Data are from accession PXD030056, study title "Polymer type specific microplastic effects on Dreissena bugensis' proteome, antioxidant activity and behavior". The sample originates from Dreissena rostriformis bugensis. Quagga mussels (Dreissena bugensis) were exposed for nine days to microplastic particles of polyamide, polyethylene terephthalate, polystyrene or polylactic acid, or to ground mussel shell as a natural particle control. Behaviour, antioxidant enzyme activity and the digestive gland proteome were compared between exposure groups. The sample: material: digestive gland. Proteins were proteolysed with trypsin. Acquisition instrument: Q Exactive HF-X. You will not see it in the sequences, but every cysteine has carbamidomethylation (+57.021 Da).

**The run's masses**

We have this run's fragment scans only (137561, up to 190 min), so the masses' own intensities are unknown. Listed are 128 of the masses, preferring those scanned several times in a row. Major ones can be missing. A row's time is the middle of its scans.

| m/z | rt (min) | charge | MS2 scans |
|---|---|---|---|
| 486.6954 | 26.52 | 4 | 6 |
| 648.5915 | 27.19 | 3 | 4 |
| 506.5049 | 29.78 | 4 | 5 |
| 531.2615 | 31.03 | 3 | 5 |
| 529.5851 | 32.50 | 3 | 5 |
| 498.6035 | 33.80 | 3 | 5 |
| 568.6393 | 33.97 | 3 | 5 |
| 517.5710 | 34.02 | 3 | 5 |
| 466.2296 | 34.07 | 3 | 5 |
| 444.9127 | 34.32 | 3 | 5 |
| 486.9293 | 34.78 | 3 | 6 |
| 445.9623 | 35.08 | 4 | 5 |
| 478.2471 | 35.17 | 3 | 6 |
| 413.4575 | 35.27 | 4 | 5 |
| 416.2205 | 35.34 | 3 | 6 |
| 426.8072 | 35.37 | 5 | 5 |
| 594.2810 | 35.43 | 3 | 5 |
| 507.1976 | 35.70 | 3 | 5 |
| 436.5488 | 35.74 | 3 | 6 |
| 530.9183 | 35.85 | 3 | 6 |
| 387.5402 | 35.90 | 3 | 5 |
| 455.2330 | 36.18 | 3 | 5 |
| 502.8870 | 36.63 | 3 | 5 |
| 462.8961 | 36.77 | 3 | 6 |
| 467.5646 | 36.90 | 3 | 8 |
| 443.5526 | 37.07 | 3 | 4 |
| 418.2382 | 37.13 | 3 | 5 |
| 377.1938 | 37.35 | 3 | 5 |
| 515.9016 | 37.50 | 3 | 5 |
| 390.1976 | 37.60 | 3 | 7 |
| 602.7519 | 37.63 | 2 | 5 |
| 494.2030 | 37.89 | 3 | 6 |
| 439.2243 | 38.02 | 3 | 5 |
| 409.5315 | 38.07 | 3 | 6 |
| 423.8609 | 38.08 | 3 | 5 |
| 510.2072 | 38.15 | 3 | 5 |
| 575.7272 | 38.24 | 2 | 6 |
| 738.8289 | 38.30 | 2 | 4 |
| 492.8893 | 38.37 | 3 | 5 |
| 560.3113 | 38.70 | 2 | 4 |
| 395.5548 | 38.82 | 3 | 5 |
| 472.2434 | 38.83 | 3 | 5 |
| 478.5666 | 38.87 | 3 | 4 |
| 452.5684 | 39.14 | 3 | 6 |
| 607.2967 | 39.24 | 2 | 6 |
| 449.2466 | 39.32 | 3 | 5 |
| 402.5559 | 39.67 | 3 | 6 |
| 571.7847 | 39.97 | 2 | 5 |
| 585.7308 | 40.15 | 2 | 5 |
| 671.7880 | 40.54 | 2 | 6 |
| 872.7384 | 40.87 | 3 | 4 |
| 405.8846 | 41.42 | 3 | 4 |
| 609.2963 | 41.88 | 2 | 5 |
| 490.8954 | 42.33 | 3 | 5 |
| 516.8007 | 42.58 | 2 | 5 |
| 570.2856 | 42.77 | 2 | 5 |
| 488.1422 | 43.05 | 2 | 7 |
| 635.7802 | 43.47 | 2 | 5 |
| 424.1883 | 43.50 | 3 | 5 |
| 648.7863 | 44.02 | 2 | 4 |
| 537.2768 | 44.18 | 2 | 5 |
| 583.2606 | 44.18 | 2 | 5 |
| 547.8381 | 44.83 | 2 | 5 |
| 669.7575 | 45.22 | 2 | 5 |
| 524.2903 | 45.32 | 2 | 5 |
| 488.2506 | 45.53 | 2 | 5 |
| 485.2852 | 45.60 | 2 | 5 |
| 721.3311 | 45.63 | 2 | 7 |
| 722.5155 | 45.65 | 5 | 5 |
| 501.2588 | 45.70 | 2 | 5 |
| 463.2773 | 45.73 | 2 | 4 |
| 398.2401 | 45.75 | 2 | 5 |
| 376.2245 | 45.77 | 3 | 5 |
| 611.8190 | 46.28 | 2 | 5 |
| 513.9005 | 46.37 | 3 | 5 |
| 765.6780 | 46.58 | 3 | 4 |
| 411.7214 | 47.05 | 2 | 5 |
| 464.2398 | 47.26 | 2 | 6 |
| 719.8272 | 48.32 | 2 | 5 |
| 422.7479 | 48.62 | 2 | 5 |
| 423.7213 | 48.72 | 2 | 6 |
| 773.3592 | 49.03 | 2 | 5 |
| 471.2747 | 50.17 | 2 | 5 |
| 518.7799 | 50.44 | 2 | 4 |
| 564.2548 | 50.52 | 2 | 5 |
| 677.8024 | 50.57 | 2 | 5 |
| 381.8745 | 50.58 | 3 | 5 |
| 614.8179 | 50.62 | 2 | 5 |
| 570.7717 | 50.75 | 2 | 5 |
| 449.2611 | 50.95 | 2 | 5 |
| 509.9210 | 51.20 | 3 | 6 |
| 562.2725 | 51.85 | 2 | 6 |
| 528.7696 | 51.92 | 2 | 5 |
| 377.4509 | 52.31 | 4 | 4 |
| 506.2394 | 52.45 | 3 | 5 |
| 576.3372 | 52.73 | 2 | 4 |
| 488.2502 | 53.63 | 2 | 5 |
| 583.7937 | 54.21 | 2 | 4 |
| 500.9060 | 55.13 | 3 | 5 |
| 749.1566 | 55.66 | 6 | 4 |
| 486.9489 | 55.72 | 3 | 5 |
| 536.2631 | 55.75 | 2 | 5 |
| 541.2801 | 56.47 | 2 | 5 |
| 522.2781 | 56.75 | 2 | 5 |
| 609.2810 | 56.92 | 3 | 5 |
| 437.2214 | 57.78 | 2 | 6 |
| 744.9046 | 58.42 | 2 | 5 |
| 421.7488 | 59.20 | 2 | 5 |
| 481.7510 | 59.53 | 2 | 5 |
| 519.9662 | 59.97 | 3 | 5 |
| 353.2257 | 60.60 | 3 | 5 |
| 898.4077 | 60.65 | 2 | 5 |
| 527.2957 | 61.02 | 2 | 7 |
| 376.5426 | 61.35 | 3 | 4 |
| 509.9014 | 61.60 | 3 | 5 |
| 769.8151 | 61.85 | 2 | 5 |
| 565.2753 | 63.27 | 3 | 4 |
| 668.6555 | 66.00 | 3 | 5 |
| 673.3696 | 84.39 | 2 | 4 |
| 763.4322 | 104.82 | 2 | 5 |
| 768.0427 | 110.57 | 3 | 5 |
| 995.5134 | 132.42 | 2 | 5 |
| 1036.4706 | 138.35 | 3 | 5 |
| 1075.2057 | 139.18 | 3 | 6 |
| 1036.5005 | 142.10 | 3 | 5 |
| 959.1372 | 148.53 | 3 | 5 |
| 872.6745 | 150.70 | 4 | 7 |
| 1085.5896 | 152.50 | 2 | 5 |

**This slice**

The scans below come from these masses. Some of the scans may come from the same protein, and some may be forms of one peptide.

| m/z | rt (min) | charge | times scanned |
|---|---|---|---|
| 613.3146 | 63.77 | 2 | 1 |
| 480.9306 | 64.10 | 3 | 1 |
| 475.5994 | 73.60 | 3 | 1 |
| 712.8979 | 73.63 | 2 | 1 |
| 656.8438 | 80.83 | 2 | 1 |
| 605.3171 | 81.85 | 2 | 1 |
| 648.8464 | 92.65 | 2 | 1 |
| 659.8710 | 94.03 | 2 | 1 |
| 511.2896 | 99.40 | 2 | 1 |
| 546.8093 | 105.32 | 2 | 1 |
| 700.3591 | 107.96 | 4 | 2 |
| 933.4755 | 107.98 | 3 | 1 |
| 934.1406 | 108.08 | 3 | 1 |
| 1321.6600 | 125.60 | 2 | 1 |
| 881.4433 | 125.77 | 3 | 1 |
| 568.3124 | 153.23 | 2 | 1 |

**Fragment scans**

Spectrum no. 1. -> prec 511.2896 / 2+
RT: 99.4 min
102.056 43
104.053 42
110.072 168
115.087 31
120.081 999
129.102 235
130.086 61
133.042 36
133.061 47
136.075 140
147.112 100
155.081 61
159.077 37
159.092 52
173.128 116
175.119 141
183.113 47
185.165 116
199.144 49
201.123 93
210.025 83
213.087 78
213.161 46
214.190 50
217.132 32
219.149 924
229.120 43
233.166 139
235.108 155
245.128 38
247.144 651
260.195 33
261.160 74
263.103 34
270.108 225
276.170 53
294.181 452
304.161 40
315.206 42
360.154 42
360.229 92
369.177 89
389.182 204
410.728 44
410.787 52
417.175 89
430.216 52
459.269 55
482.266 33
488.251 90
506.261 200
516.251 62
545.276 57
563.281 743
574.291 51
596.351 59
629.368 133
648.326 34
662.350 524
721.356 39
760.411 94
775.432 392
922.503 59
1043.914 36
ID: VFIVGPDFK
Reliability: 99%
Interpreted peaks:
ion	m/z
y1	147.11
y2	294.18
y4	506.26
y5	563.28
y6	662.35
y7	775.43
y8	922.50
b2	247.14
b3	360.23
y1-H2O	129.10
y1-NH3	130.09
y2-H2O	276.17
y4-H2O	488.25
y5-H2O	545.28
a2	219.15
internal GP	155.08
internal IV-CO	185.17
internal PD	213.09
internal IV	213.16
internal FI-CO	233.17
internal DF-CO	235.11
internal FI	261.16
internal DF	263.10
internal GPD	270.11
internal PDF	360.15
internal VGPD	369.18
internal GPDF	417.18
immonium F	120.08

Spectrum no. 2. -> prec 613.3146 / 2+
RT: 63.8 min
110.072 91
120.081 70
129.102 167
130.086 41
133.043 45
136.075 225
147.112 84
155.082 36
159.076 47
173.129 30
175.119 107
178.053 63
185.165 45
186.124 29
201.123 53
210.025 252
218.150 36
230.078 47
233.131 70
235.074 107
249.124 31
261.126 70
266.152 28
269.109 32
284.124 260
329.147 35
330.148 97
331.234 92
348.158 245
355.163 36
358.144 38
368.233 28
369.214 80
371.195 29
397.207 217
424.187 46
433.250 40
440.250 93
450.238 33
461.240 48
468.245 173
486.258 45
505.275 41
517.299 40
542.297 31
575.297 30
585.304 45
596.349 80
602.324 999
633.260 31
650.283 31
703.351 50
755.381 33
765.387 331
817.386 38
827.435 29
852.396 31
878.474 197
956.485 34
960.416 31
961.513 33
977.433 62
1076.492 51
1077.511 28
ID: LSM[Oxidation]LYPATTGR
Reliability: 99%
Interpreted peaks:
ion	m/z
y1	175.12
y5	505.28
y6	602.32
y7	765.39
y8	878.47
b2	201.12
b3	348.16
b4	461.24
y9-CH4SO	961.51
b3-H2O	330.15
b6-H2O	703.35
a2	173.13
a4	433.25
internal TG	159.08
internal M[Oxidation]L-CO	233.13
internal SM[Oxidation]	235.07
internal M[Oxidation]L	261.13
internal M[Oxidation]LY	424.19
immonium Y	136.08

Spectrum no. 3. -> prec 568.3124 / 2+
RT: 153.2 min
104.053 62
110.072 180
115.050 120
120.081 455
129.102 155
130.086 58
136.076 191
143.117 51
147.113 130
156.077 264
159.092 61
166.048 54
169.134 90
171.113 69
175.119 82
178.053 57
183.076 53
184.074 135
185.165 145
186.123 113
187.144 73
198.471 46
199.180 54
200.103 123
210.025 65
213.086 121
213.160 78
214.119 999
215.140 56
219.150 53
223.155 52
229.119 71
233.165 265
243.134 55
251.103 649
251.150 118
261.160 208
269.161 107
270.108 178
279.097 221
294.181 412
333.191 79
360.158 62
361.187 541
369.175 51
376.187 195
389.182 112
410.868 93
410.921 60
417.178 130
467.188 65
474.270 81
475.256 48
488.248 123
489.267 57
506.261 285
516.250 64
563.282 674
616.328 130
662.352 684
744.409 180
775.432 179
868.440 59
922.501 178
Compared with scan 1, the neutral mass is about 114.05 Da heavier. Recurring here: that scan's y1, y2, y4, y5, y6, y7 and y8. Shifted by that mass: that scan's b2 to 361.19 (b3 here), b3 to 474.27 (b4 here).
ID: [Carbamyl]-AVFIVGPDFK
Reliability: 90%
Interpreted peaks:
ion	m/z
y1	147.11
y2	294.18
y4	506.26
y5	563.28
y6	662.35
y7	775.43
y8	922.50
b1	115.05
b2	214.12
b3	361.19
b4	474.27
y1-H2O	129.10
y1-NH3	130.09
y4-H2O	488.25
a2	186.12
a3	333.19
internal IV-CO	185.17
internal PD	213.09
internal IV	213.16
internal FI-CO	233.17
internal FI	261.16
internal GPD	270.11
internal PDF	360.16
internal VGPD	369.18
internal GPDF	417.18
immonium F	120.08

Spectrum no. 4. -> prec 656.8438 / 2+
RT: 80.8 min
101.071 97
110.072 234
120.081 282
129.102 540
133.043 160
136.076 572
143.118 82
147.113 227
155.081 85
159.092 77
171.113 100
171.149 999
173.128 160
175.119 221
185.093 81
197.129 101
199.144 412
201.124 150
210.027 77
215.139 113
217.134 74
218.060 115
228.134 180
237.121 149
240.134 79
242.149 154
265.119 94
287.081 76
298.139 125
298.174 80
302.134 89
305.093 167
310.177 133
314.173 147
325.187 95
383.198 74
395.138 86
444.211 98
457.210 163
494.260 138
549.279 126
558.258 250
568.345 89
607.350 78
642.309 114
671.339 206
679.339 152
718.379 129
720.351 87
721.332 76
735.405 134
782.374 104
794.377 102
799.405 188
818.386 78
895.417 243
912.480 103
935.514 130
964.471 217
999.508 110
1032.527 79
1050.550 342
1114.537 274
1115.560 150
ID: VVDSLQLTM[Oxidation]YK
Reliability: 99%
Interpreted peaks:
ion	m/z
y1	147.11
y2	310.18
y3	457.21
y4	558.26
y5	671.34
y6	799.41
y7	912.48
y8	999.51
y9	1114.54
b2	199.14
b3	314.17
y1-H2O	129.10
y4-CH4SO	494.26
y6-CH4SO	735.41
y6-NH3	782.37
y8-CH4SO	935.51
y9-CH4SO	1050.55
b4-H2O	383.20
a2	171.15
internal VDS	302.13
internal DSLQ	444.21
immonium Q	101.07
immonium Y	136.08

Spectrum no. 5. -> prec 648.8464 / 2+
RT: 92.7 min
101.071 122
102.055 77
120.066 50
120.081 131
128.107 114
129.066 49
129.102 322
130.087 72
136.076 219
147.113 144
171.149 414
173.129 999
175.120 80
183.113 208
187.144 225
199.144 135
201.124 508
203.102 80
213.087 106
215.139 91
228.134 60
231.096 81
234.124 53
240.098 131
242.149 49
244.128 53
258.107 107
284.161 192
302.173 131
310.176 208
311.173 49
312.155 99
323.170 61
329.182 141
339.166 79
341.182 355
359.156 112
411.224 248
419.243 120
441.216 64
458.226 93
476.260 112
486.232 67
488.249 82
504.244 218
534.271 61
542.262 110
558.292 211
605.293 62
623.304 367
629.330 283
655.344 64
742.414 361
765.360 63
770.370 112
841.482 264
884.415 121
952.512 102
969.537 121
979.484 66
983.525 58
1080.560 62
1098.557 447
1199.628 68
Relative to scan 4, the neutral mass is about 15.99 Da lighter. Shared peaks include that scan's b2, y1 and y2. Shifted by that mass: that scan's y3 to 441.22, y4 to 542.26, y5 to 655.34, y8 to 983.53, y9 to 1098.56.
ID: VVDSLQLTMYK
Reliability: 99%
Interpreted peaks:
ion	m/z
y1	147.11
y2	310.18
y3	441.22
y4	542.26
y5	655.34
y8	983.53
y9	1098.56
b2	199.14
y1-H2O	129.10
y1-NH3	130.09
a2	171.15
immonium Q	101.07
immonium Y	136.08
Probable second peptide in the scan: TVTINFPDKYT, 2+, precursor 649.83. Ions: y1 120.07, b2 201.12, b3 302.17, y3 411.22, y5 623.30, y6 770.37, y7 884.42

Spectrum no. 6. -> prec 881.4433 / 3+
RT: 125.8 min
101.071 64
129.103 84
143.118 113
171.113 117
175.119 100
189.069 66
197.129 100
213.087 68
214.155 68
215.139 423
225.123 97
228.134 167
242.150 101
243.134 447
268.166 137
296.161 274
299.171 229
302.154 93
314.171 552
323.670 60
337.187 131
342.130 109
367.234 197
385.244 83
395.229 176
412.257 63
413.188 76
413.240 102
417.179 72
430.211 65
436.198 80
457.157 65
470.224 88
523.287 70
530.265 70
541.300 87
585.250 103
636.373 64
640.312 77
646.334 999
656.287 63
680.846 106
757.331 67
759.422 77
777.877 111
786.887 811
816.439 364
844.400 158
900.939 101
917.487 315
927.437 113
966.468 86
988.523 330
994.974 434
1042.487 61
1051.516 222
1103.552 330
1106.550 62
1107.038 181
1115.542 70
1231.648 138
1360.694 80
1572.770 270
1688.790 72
ID: ELAVQLGMLDP[Oxidation]DERTAAGLPLTCR
Reliability: 95%
Interpreted peaks:
ion	m/z
y1	175.12
y3	436.20
y5	646.33
y5++	323.67
y6	759.42
y7	816.44
y14	1572.77
y14++	786.89
y15++	844.40
y16++	900.94
y17++	966.47
y18++	994.97
y19++	1051.52
y20++	1115.54
b2	243.13
b3	314.17
b4	413.24
b5	541.30
y14-H2O++	777.88
y20-H2O++	1106.55
y20-NH3++	1107.04
b2-H2O	225.12
b3-H2O	296.16
b4-H2O	395.23
b5-H2O	523.29
b6-H2O	636.37
a2	215.14
a4	385.24
internal AV-CO	143.12
internal AV	171.11
internal GM	189.07
internal QL-CO	214.16
internal VQ	228.13
internal QL	242.15
internal GLP	268.17
internal AVQ	299.17
internal LGM	302.15
internal LAVQ	412.26
internal GMLD	417.18
internal QLGM	430.21
immonium Q	101.07

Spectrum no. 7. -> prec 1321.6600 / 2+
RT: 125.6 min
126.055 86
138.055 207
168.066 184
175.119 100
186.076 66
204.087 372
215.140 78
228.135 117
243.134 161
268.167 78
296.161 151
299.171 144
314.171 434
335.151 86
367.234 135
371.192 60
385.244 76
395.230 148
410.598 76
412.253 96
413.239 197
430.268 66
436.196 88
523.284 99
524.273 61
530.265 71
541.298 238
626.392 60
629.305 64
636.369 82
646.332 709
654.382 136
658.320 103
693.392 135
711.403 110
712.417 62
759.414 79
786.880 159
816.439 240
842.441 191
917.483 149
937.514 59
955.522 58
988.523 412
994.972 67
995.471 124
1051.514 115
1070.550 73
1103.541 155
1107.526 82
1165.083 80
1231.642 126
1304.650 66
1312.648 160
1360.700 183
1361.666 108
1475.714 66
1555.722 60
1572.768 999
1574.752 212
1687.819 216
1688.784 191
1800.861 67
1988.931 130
Same neutral mass as scan 6, at another charge and at about the same time. Shared peaks include that scan's y3, y5, y6, y7, y14, y14++, y18++ and y19++.
ID: ELAVQLGMLDP[Oxidation]DERTAAGLPLTCR
Reliability: 99%
Interpreted peaks:
ion	m/z
y1	175.12
y2	335.15
y3	436.20
y5	646.33
y6	759.41
y7	816.44
y14	1572.77
y14++	786.88
y15	1687.82
y16	1800.86
y18	1988.93
y18++	994.97
y19++	1051.51
y21++	1165.08
b2	243.13
b3	314.17
b4	413.24
b5	541.30
b6	654.38
b7	711.40
b8	842.44
b9	955.52
b10	1070.55
y5-NH3	629.31
b3-H2O	296.16
b4-H2O	395.23
b5-H2O	523.28
b5-NH3	524.27
b6-H2O	636.37
b7-H2O	693.39
b9-H2O	937.51
a2	215.14
a4	385.24
prec-H2O++	1312.65
internal VQ	228.14
internal GLP	268.17
internal AVQ	299.17
internal LAVQ	412.25
y18++ isotope	995.47

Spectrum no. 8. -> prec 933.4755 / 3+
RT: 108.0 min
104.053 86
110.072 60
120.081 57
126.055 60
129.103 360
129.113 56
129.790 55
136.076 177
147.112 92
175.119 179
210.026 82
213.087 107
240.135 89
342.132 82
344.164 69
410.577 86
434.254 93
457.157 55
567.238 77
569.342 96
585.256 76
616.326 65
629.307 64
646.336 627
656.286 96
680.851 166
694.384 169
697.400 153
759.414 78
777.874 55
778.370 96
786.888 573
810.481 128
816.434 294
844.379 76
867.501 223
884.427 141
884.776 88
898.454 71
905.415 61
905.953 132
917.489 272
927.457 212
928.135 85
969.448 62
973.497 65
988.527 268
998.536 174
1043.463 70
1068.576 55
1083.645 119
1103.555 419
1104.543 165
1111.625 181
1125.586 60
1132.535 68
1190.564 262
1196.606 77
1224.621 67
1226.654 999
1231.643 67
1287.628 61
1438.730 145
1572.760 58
Compared with scan 6, this peptide measures about 156.10 Da heavier. Recurring here: that scan's y1, y5, y6, y7, y14 and y14++. Moved by the same mass: scan 6's b4 to 569.34 (b5 here), b5 to 697.40 (b6 here).
ID: RELAVQLGMLDP[Oxidation]DERTAAGLPLTCR
Reliability: 85%
Next best: RELAVQLGMLDPDERTAAGLP[Oxidation]LTCR 5%
Interpreted peaks, taking the likeliest candidate:
ion	m/z
y1	175.12
y5	646.34
y6	759.41
y7	816.43
y14	1572.76
y14++	786.89
b5	569.34
b6	697.40
b7	810.48
b8	867.50
b8++	434.25
b9	998.54
b10	1111.63
b11	1226.65
b21++	1125.59
y5-NH3	629.31
y14-H2O++	777.87
y14-NH3++	778.37
a1	129.11
immonium M	104.05

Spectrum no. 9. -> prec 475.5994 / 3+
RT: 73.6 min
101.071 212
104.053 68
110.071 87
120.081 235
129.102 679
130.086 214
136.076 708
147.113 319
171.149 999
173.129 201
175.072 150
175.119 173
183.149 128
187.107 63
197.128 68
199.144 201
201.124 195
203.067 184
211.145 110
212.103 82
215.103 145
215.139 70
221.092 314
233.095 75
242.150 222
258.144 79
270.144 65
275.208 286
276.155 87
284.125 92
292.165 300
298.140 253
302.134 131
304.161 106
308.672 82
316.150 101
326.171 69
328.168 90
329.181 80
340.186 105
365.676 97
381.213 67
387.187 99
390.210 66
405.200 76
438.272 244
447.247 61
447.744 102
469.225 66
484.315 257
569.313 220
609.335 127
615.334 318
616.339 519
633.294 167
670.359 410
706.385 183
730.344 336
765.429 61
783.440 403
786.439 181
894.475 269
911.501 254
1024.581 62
Relative to scan 5, the neutral mass is about 128.10 Da heavier. The peaks in common include that scan's b2 and y1. Moved by the same mass: that scan's y2 to 438.27 (y3 here), y3 to 569.31 (y4 here), y4 to 670.36 (y5 here), y5 to 783.44 (y6 here).
ID: VVDSLQLTMYKK
Reliability: 99%
Interpreted peaks:
ion	m/z
y1	147.11
y2	275.21
y3	438.27
y4	569.31
y5	670.36
y6	783.44
y7	911.50
y8	1024.58
b2	199.14
y1-H2O	129.10
y1-NH3	130.09
y6-H2O	765.43
y7-NH3	894.48
y7-H2O++	447.25
y7-NH3++	447.74
a2	171.15
internal VDS-H2O	284.13
internal DSL-H2O	298.14
internal VDS	302.13
internal DSL	316.15
internal SLQ	329.18
immonium Q	101.07
immonium M	104.05
immonium Y	136.08

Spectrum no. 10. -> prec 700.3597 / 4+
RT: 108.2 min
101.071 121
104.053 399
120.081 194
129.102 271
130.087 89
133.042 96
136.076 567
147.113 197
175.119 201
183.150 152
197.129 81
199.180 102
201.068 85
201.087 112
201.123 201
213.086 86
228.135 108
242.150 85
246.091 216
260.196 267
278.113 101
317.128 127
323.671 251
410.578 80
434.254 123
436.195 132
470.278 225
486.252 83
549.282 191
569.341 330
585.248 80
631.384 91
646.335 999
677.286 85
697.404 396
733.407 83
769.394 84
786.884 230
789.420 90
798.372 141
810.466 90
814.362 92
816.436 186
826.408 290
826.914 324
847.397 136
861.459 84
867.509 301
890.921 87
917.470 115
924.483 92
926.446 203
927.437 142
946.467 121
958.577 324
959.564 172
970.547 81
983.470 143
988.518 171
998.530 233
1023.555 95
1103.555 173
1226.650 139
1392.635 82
The same neutral mass as scan 8, at another charge and at about the same time. A modification may sit on another residue here, which would move the fragments between the two sites. Recurring here: that scan's b5, b6, b8, b8++, y1, y5 and y7.
ID: RELAVQLGM[Oxidation]LDPDERTAAGLPLTCR
Reliability: 85%
Interpreted peaks:
ion	m/z
y1	175.12
y3	436.20
y4	549.28
y5	646.34
y5++	323.67
y7	816.44
b4	470.28
b5	569.34
b6	697.40
b8	867.51
b8++	434.25
b18-NH3++	983.47
internal AGL	242.15
immonium Q	101.07
immonium M	104.05
immonium C(cam)	133.04

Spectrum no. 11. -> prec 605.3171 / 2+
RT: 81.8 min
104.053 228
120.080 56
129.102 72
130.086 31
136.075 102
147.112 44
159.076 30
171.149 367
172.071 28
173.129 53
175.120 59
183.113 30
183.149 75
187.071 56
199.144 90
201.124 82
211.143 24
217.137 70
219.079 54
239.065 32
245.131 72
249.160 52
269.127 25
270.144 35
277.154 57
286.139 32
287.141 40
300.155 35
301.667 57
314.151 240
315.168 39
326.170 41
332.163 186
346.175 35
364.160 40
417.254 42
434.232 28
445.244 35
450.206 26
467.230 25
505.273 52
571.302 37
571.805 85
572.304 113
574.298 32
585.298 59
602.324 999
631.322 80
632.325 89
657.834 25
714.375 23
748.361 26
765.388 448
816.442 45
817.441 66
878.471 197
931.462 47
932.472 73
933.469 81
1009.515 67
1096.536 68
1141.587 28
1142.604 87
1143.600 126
Against scan 2, the neutral mass is about 16.00 Da lighter. Shared peaks include that scan's b2, y1, y5, y6, y7 and y8. Moved by the same mass: scan 2's b3 to 332.16, b4 to 445.24.
ID: LSMLYPATTGR
Reliability: 99%
Interpreted peaks:
ion	m/z
y1	175.12
y4	434.23
y5	505.27
y6	602.32
y6++	301.67
y7	765.39
y8	878.47
y9	1009.52
y10	1096.54
b2	201.12
b3	332.16
b4	445.24
y6-NH3	585.30
y7-NH3	748.36
b2-H2O	183.11
b3-H2O	314.15
a2	173.13
a4	417.25
internal TG	159.08
internal ML-CO	217.14
internal SM	219.08
internal ML	245.13
internal LY-CO	249.16
internal PAT	270.14
internal LY	277.15
immonium M	104.05
immonium Y	136.08

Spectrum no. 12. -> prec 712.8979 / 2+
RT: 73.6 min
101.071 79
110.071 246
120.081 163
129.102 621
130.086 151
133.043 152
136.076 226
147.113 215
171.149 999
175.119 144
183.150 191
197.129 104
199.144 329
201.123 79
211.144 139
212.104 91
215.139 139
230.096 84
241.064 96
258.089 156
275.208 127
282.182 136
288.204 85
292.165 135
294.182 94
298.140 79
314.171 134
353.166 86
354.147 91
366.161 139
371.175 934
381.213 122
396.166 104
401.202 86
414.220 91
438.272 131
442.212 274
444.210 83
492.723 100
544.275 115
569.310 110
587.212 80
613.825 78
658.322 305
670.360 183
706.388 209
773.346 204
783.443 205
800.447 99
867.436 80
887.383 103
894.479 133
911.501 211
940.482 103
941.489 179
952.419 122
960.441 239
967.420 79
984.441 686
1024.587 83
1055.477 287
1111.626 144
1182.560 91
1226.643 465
The same neutral mass as scan 9, in a different charge state and at about the same time. The peaks in common include scan 9's y1, y2, y3, y4, y5, y6, y7 and y8.
ID: VVDSLQLTMYKK
Reliability: 99%
Interpreted peaks:
ion	m/z
y1	147.11
y2	275.21
y3	438.27
y4	569.31
y5	670.36
y6	783.44
y7	911.50
y8	1024.59
y9	1111.63
y10	1226.64
y10++	613.83
b2	199.14
b3	314.17
b4	401.20
y1-H2O	129.10
y1-NH3	130.09
y7-NH3	894.48
a2	171.15
internal DSLQ	444.21
immonium Q	101.07
immonium Y	136.08

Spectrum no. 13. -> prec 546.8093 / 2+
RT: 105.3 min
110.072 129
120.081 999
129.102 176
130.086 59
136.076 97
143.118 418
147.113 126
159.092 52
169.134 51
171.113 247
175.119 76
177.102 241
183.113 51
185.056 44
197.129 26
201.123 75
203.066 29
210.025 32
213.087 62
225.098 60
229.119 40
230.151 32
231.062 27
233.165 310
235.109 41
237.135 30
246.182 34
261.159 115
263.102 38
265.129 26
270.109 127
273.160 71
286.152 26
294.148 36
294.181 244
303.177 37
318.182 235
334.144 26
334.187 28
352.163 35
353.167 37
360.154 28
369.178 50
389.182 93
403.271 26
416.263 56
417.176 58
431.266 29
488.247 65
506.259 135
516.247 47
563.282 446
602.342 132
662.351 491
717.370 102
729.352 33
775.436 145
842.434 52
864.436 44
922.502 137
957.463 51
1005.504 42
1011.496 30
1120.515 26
Relative to scan 3, this peptide measures about 43.01 Da lighter. The peaks in common include scan 3's y1, y2, y4, y5, y6, y7 and y8. Moved by the same mass: scan 3's b2 to 171.11, b3 to 318.18, b4 to 431.27.
ID: AVFIVGPDFK
Reliability: 99%
Interpreted peaks:
ion	m/z
y1	147.11
y2	294.18
y4	506.26
y5	563.28
y6	662.35
y7	775.44
y8	922.50
b2	171.11
b3	318.18
b4	431.27
y1-H2O	129.10
y1-NH3	130.09
y4-H2O	488.25
a2	143.12
a4	403.27
internal PD	213.09
internal FI-CO	233.17
internal DF-CO	235.11
internal FI	261.16
internal DF	263.10
internal GPD	270.11
internal PDF	360.15
internal VGPD	369.18
internal GPDF	417.18
immonium F	120.08

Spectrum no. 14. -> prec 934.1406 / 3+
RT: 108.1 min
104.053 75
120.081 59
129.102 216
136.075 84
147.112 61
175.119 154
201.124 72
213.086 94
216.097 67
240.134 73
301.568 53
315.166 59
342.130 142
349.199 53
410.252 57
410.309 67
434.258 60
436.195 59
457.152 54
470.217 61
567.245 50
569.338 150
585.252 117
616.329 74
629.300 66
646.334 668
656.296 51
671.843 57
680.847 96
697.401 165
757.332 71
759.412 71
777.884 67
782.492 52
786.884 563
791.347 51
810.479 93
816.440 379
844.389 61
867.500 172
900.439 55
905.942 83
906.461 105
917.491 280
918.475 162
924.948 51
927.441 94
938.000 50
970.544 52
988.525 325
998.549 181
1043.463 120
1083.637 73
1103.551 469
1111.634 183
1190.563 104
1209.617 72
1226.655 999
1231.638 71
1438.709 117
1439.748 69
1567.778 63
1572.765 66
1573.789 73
ID: RELAVQLGMLDP[Oxidation]DERTAAGLPLTCR isolated at M+2
Reliability: 85%
Interpreted peaks:
ion	m/z
y1	175.12
y3	436.20
y5	646.33
y6	759.41
y7	816.44
y14	1572.77
y14++	786.88
b5	569.34
b6	697.40
b6++	349.20
b7	810.48
b8	867.50
b8++	434.26
b9	998.55
b10	1111.63
b11	1226.66
y5-NH3	629.30
y14-H2O++	777.88
b11-NH3	1209.62
a9	970.54
a10	1083.64
immonium M	104.05

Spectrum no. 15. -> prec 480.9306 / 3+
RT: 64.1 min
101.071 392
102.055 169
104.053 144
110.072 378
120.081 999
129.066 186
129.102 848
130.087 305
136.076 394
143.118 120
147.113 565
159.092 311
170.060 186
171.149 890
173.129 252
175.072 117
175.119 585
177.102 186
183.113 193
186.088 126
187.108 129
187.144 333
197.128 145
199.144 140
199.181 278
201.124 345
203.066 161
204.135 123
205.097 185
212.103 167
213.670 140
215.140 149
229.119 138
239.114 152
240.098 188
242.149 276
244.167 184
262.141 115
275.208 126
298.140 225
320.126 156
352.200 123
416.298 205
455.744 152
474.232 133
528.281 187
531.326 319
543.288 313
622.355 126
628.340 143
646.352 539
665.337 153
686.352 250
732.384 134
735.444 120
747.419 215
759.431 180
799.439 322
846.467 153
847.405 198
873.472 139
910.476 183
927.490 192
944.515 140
Compared with scan 12, this peptide measures about 15.99 Da heavier. Shared peaks include that scan's b2, y1 and y2. Moved by the same mass: that scan's y5 to 686.35, y6 to 799.44, y7 to 927.49.
ID: VVDSLQLTM[Oxidation]YKK
Reliability: 99%
Interpreted peaks:
ion	m/z
y1	147.11
y2	275.21
y5	686.35
y6	799.44
y7	927.49
b2	199.14
y1-H2O	129.10
y1-NH3	130.09
y5-CH4SO	622.36
y6-CH4SO	735.44
y7-NH3	910.48
y7-NH3++	455.74
a2	171.15
immonium Q	101.07
immonium M	104.05
immonium Y	136.08

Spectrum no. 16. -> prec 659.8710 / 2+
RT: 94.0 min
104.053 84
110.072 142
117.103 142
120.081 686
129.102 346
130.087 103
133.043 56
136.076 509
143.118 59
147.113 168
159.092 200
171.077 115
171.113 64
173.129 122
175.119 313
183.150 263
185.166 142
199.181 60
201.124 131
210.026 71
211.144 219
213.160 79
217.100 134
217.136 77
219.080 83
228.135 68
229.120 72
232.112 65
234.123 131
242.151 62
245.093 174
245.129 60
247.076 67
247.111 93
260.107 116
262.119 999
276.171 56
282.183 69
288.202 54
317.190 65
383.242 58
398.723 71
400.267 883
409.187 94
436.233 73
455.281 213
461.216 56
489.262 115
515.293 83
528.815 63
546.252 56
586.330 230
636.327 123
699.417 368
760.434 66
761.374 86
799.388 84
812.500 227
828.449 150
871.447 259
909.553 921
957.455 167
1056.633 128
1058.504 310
ID: FNFPIIADPKR isolated at M+1
Reliability: 99%
Interpreted peaks:
ion	m/z
y1	175.12
y3	400.27
y4	515.29
y5	586.33
y6	699.42
y7	812.50
y8	909.55
y8++	455.28
y9++	528.82
b2	262.12
b3	409.19
y3-NH3	383.24
b2-NH3	245.09
a2	234.12
internal PI-CO	183.15
internal PI	211.14
internal FP-CO	217.14
internal FP	245.13
immonium F	120.08

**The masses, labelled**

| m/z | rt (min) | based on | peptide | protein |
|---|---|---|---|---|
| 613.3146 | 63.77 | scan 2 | LSM[Oxidation]LYPATTGR | Thioredoxin domain-containing protein (A0A9D4F9Z3) |
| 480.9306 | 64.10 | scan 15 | VVDSLQLTM[Oxidation]YKK | Thioredoxin domain-containing protein (A0A9D4F9Z3) |
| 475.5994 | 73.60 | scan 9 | VVDSLQLTMYKK | Thioredoxin domain-containing protein (A0A9D4F9Z3) |
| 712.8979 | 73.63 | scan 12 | VVDSLQLTMYKK | Thioredoxin domain-containing protein (A0A9D4F9Z3) |
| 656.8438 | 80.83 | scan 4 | VVDSLQLTM[Oxidation]YK | Thioredoxin domain-containing protein (A0A9D4F9Z3) |
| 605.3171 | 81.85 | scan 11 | LSMLYPATTGR | Thioredoxin domain-containing protein (A0A9D4F9Z3) |
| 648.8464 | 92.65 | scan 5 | VVDSLQLTMYK | Thioredoxin domain-containing protein (A0A9D4F9Z3) |
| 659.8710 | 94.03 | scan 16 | FNFPIIADPKR isolated at M+1 | Thioredoxin domain-containing protein (A0A9D4F9Z3) |
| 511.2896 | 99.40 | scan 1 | VFIVGPDFK | Thioredoxin domain-containing protein (A0A9D4F9Z3) |
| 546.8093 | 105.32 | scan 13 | AVFIVGPDFK | Thioredoxin domain-containing protein (A0A9D4F9Z3) |
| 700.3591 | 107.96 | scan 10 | RELAVQLGM[Oxidation]LDPDERTAAGLPLTCR | Thioredoxin domain-containing protein (A0A9D4F9Z3) |
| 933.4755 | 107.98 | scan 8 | RELAVQLGMLDP[Oxidation]DERTAAGLPLTCR (site uncertain) | Thioredoxin domain-containing protein (A0A9D4F9Z3) |
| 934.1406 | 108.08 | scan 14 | RELAVQLGMLDP[Oxidation]DERTAAGLPLTCR isolated at M+2 | Thioredoxin domain-containing protein (A0A9D4F9Z3) |
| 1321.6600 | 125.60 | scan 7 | ELAVQLGMLDP[Oxidation]DERTAAGLPLTCR | Thioredoxin domain-containing protein (A0A9D4F9Z3) |
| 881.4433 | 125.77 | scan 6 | ELAVQLGMLDP[Oxidation]DERTAAGLPLTCR | Thioredoxin domain-containing protein (A0A9D4F9Z3) |
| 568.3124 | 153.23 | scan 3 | [Carbamyl]-AVFIVGPDFK | Thioredoxin domain-containing protein (A0A9D4F9Z3) |

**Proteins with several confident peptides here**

- Scans 1, 2, 3, 4, 5, 6, 7, 8, 9, 10, 11, 12, 13, 14, 15 and 16: 8 peptides of Thioredoxin domain-containing protein (DPMN_148507, A0A9D4F9Z3, Dreissena polymorpha). These scans cover residues 99-143, 146-156 and 164-175 of its 227 residues.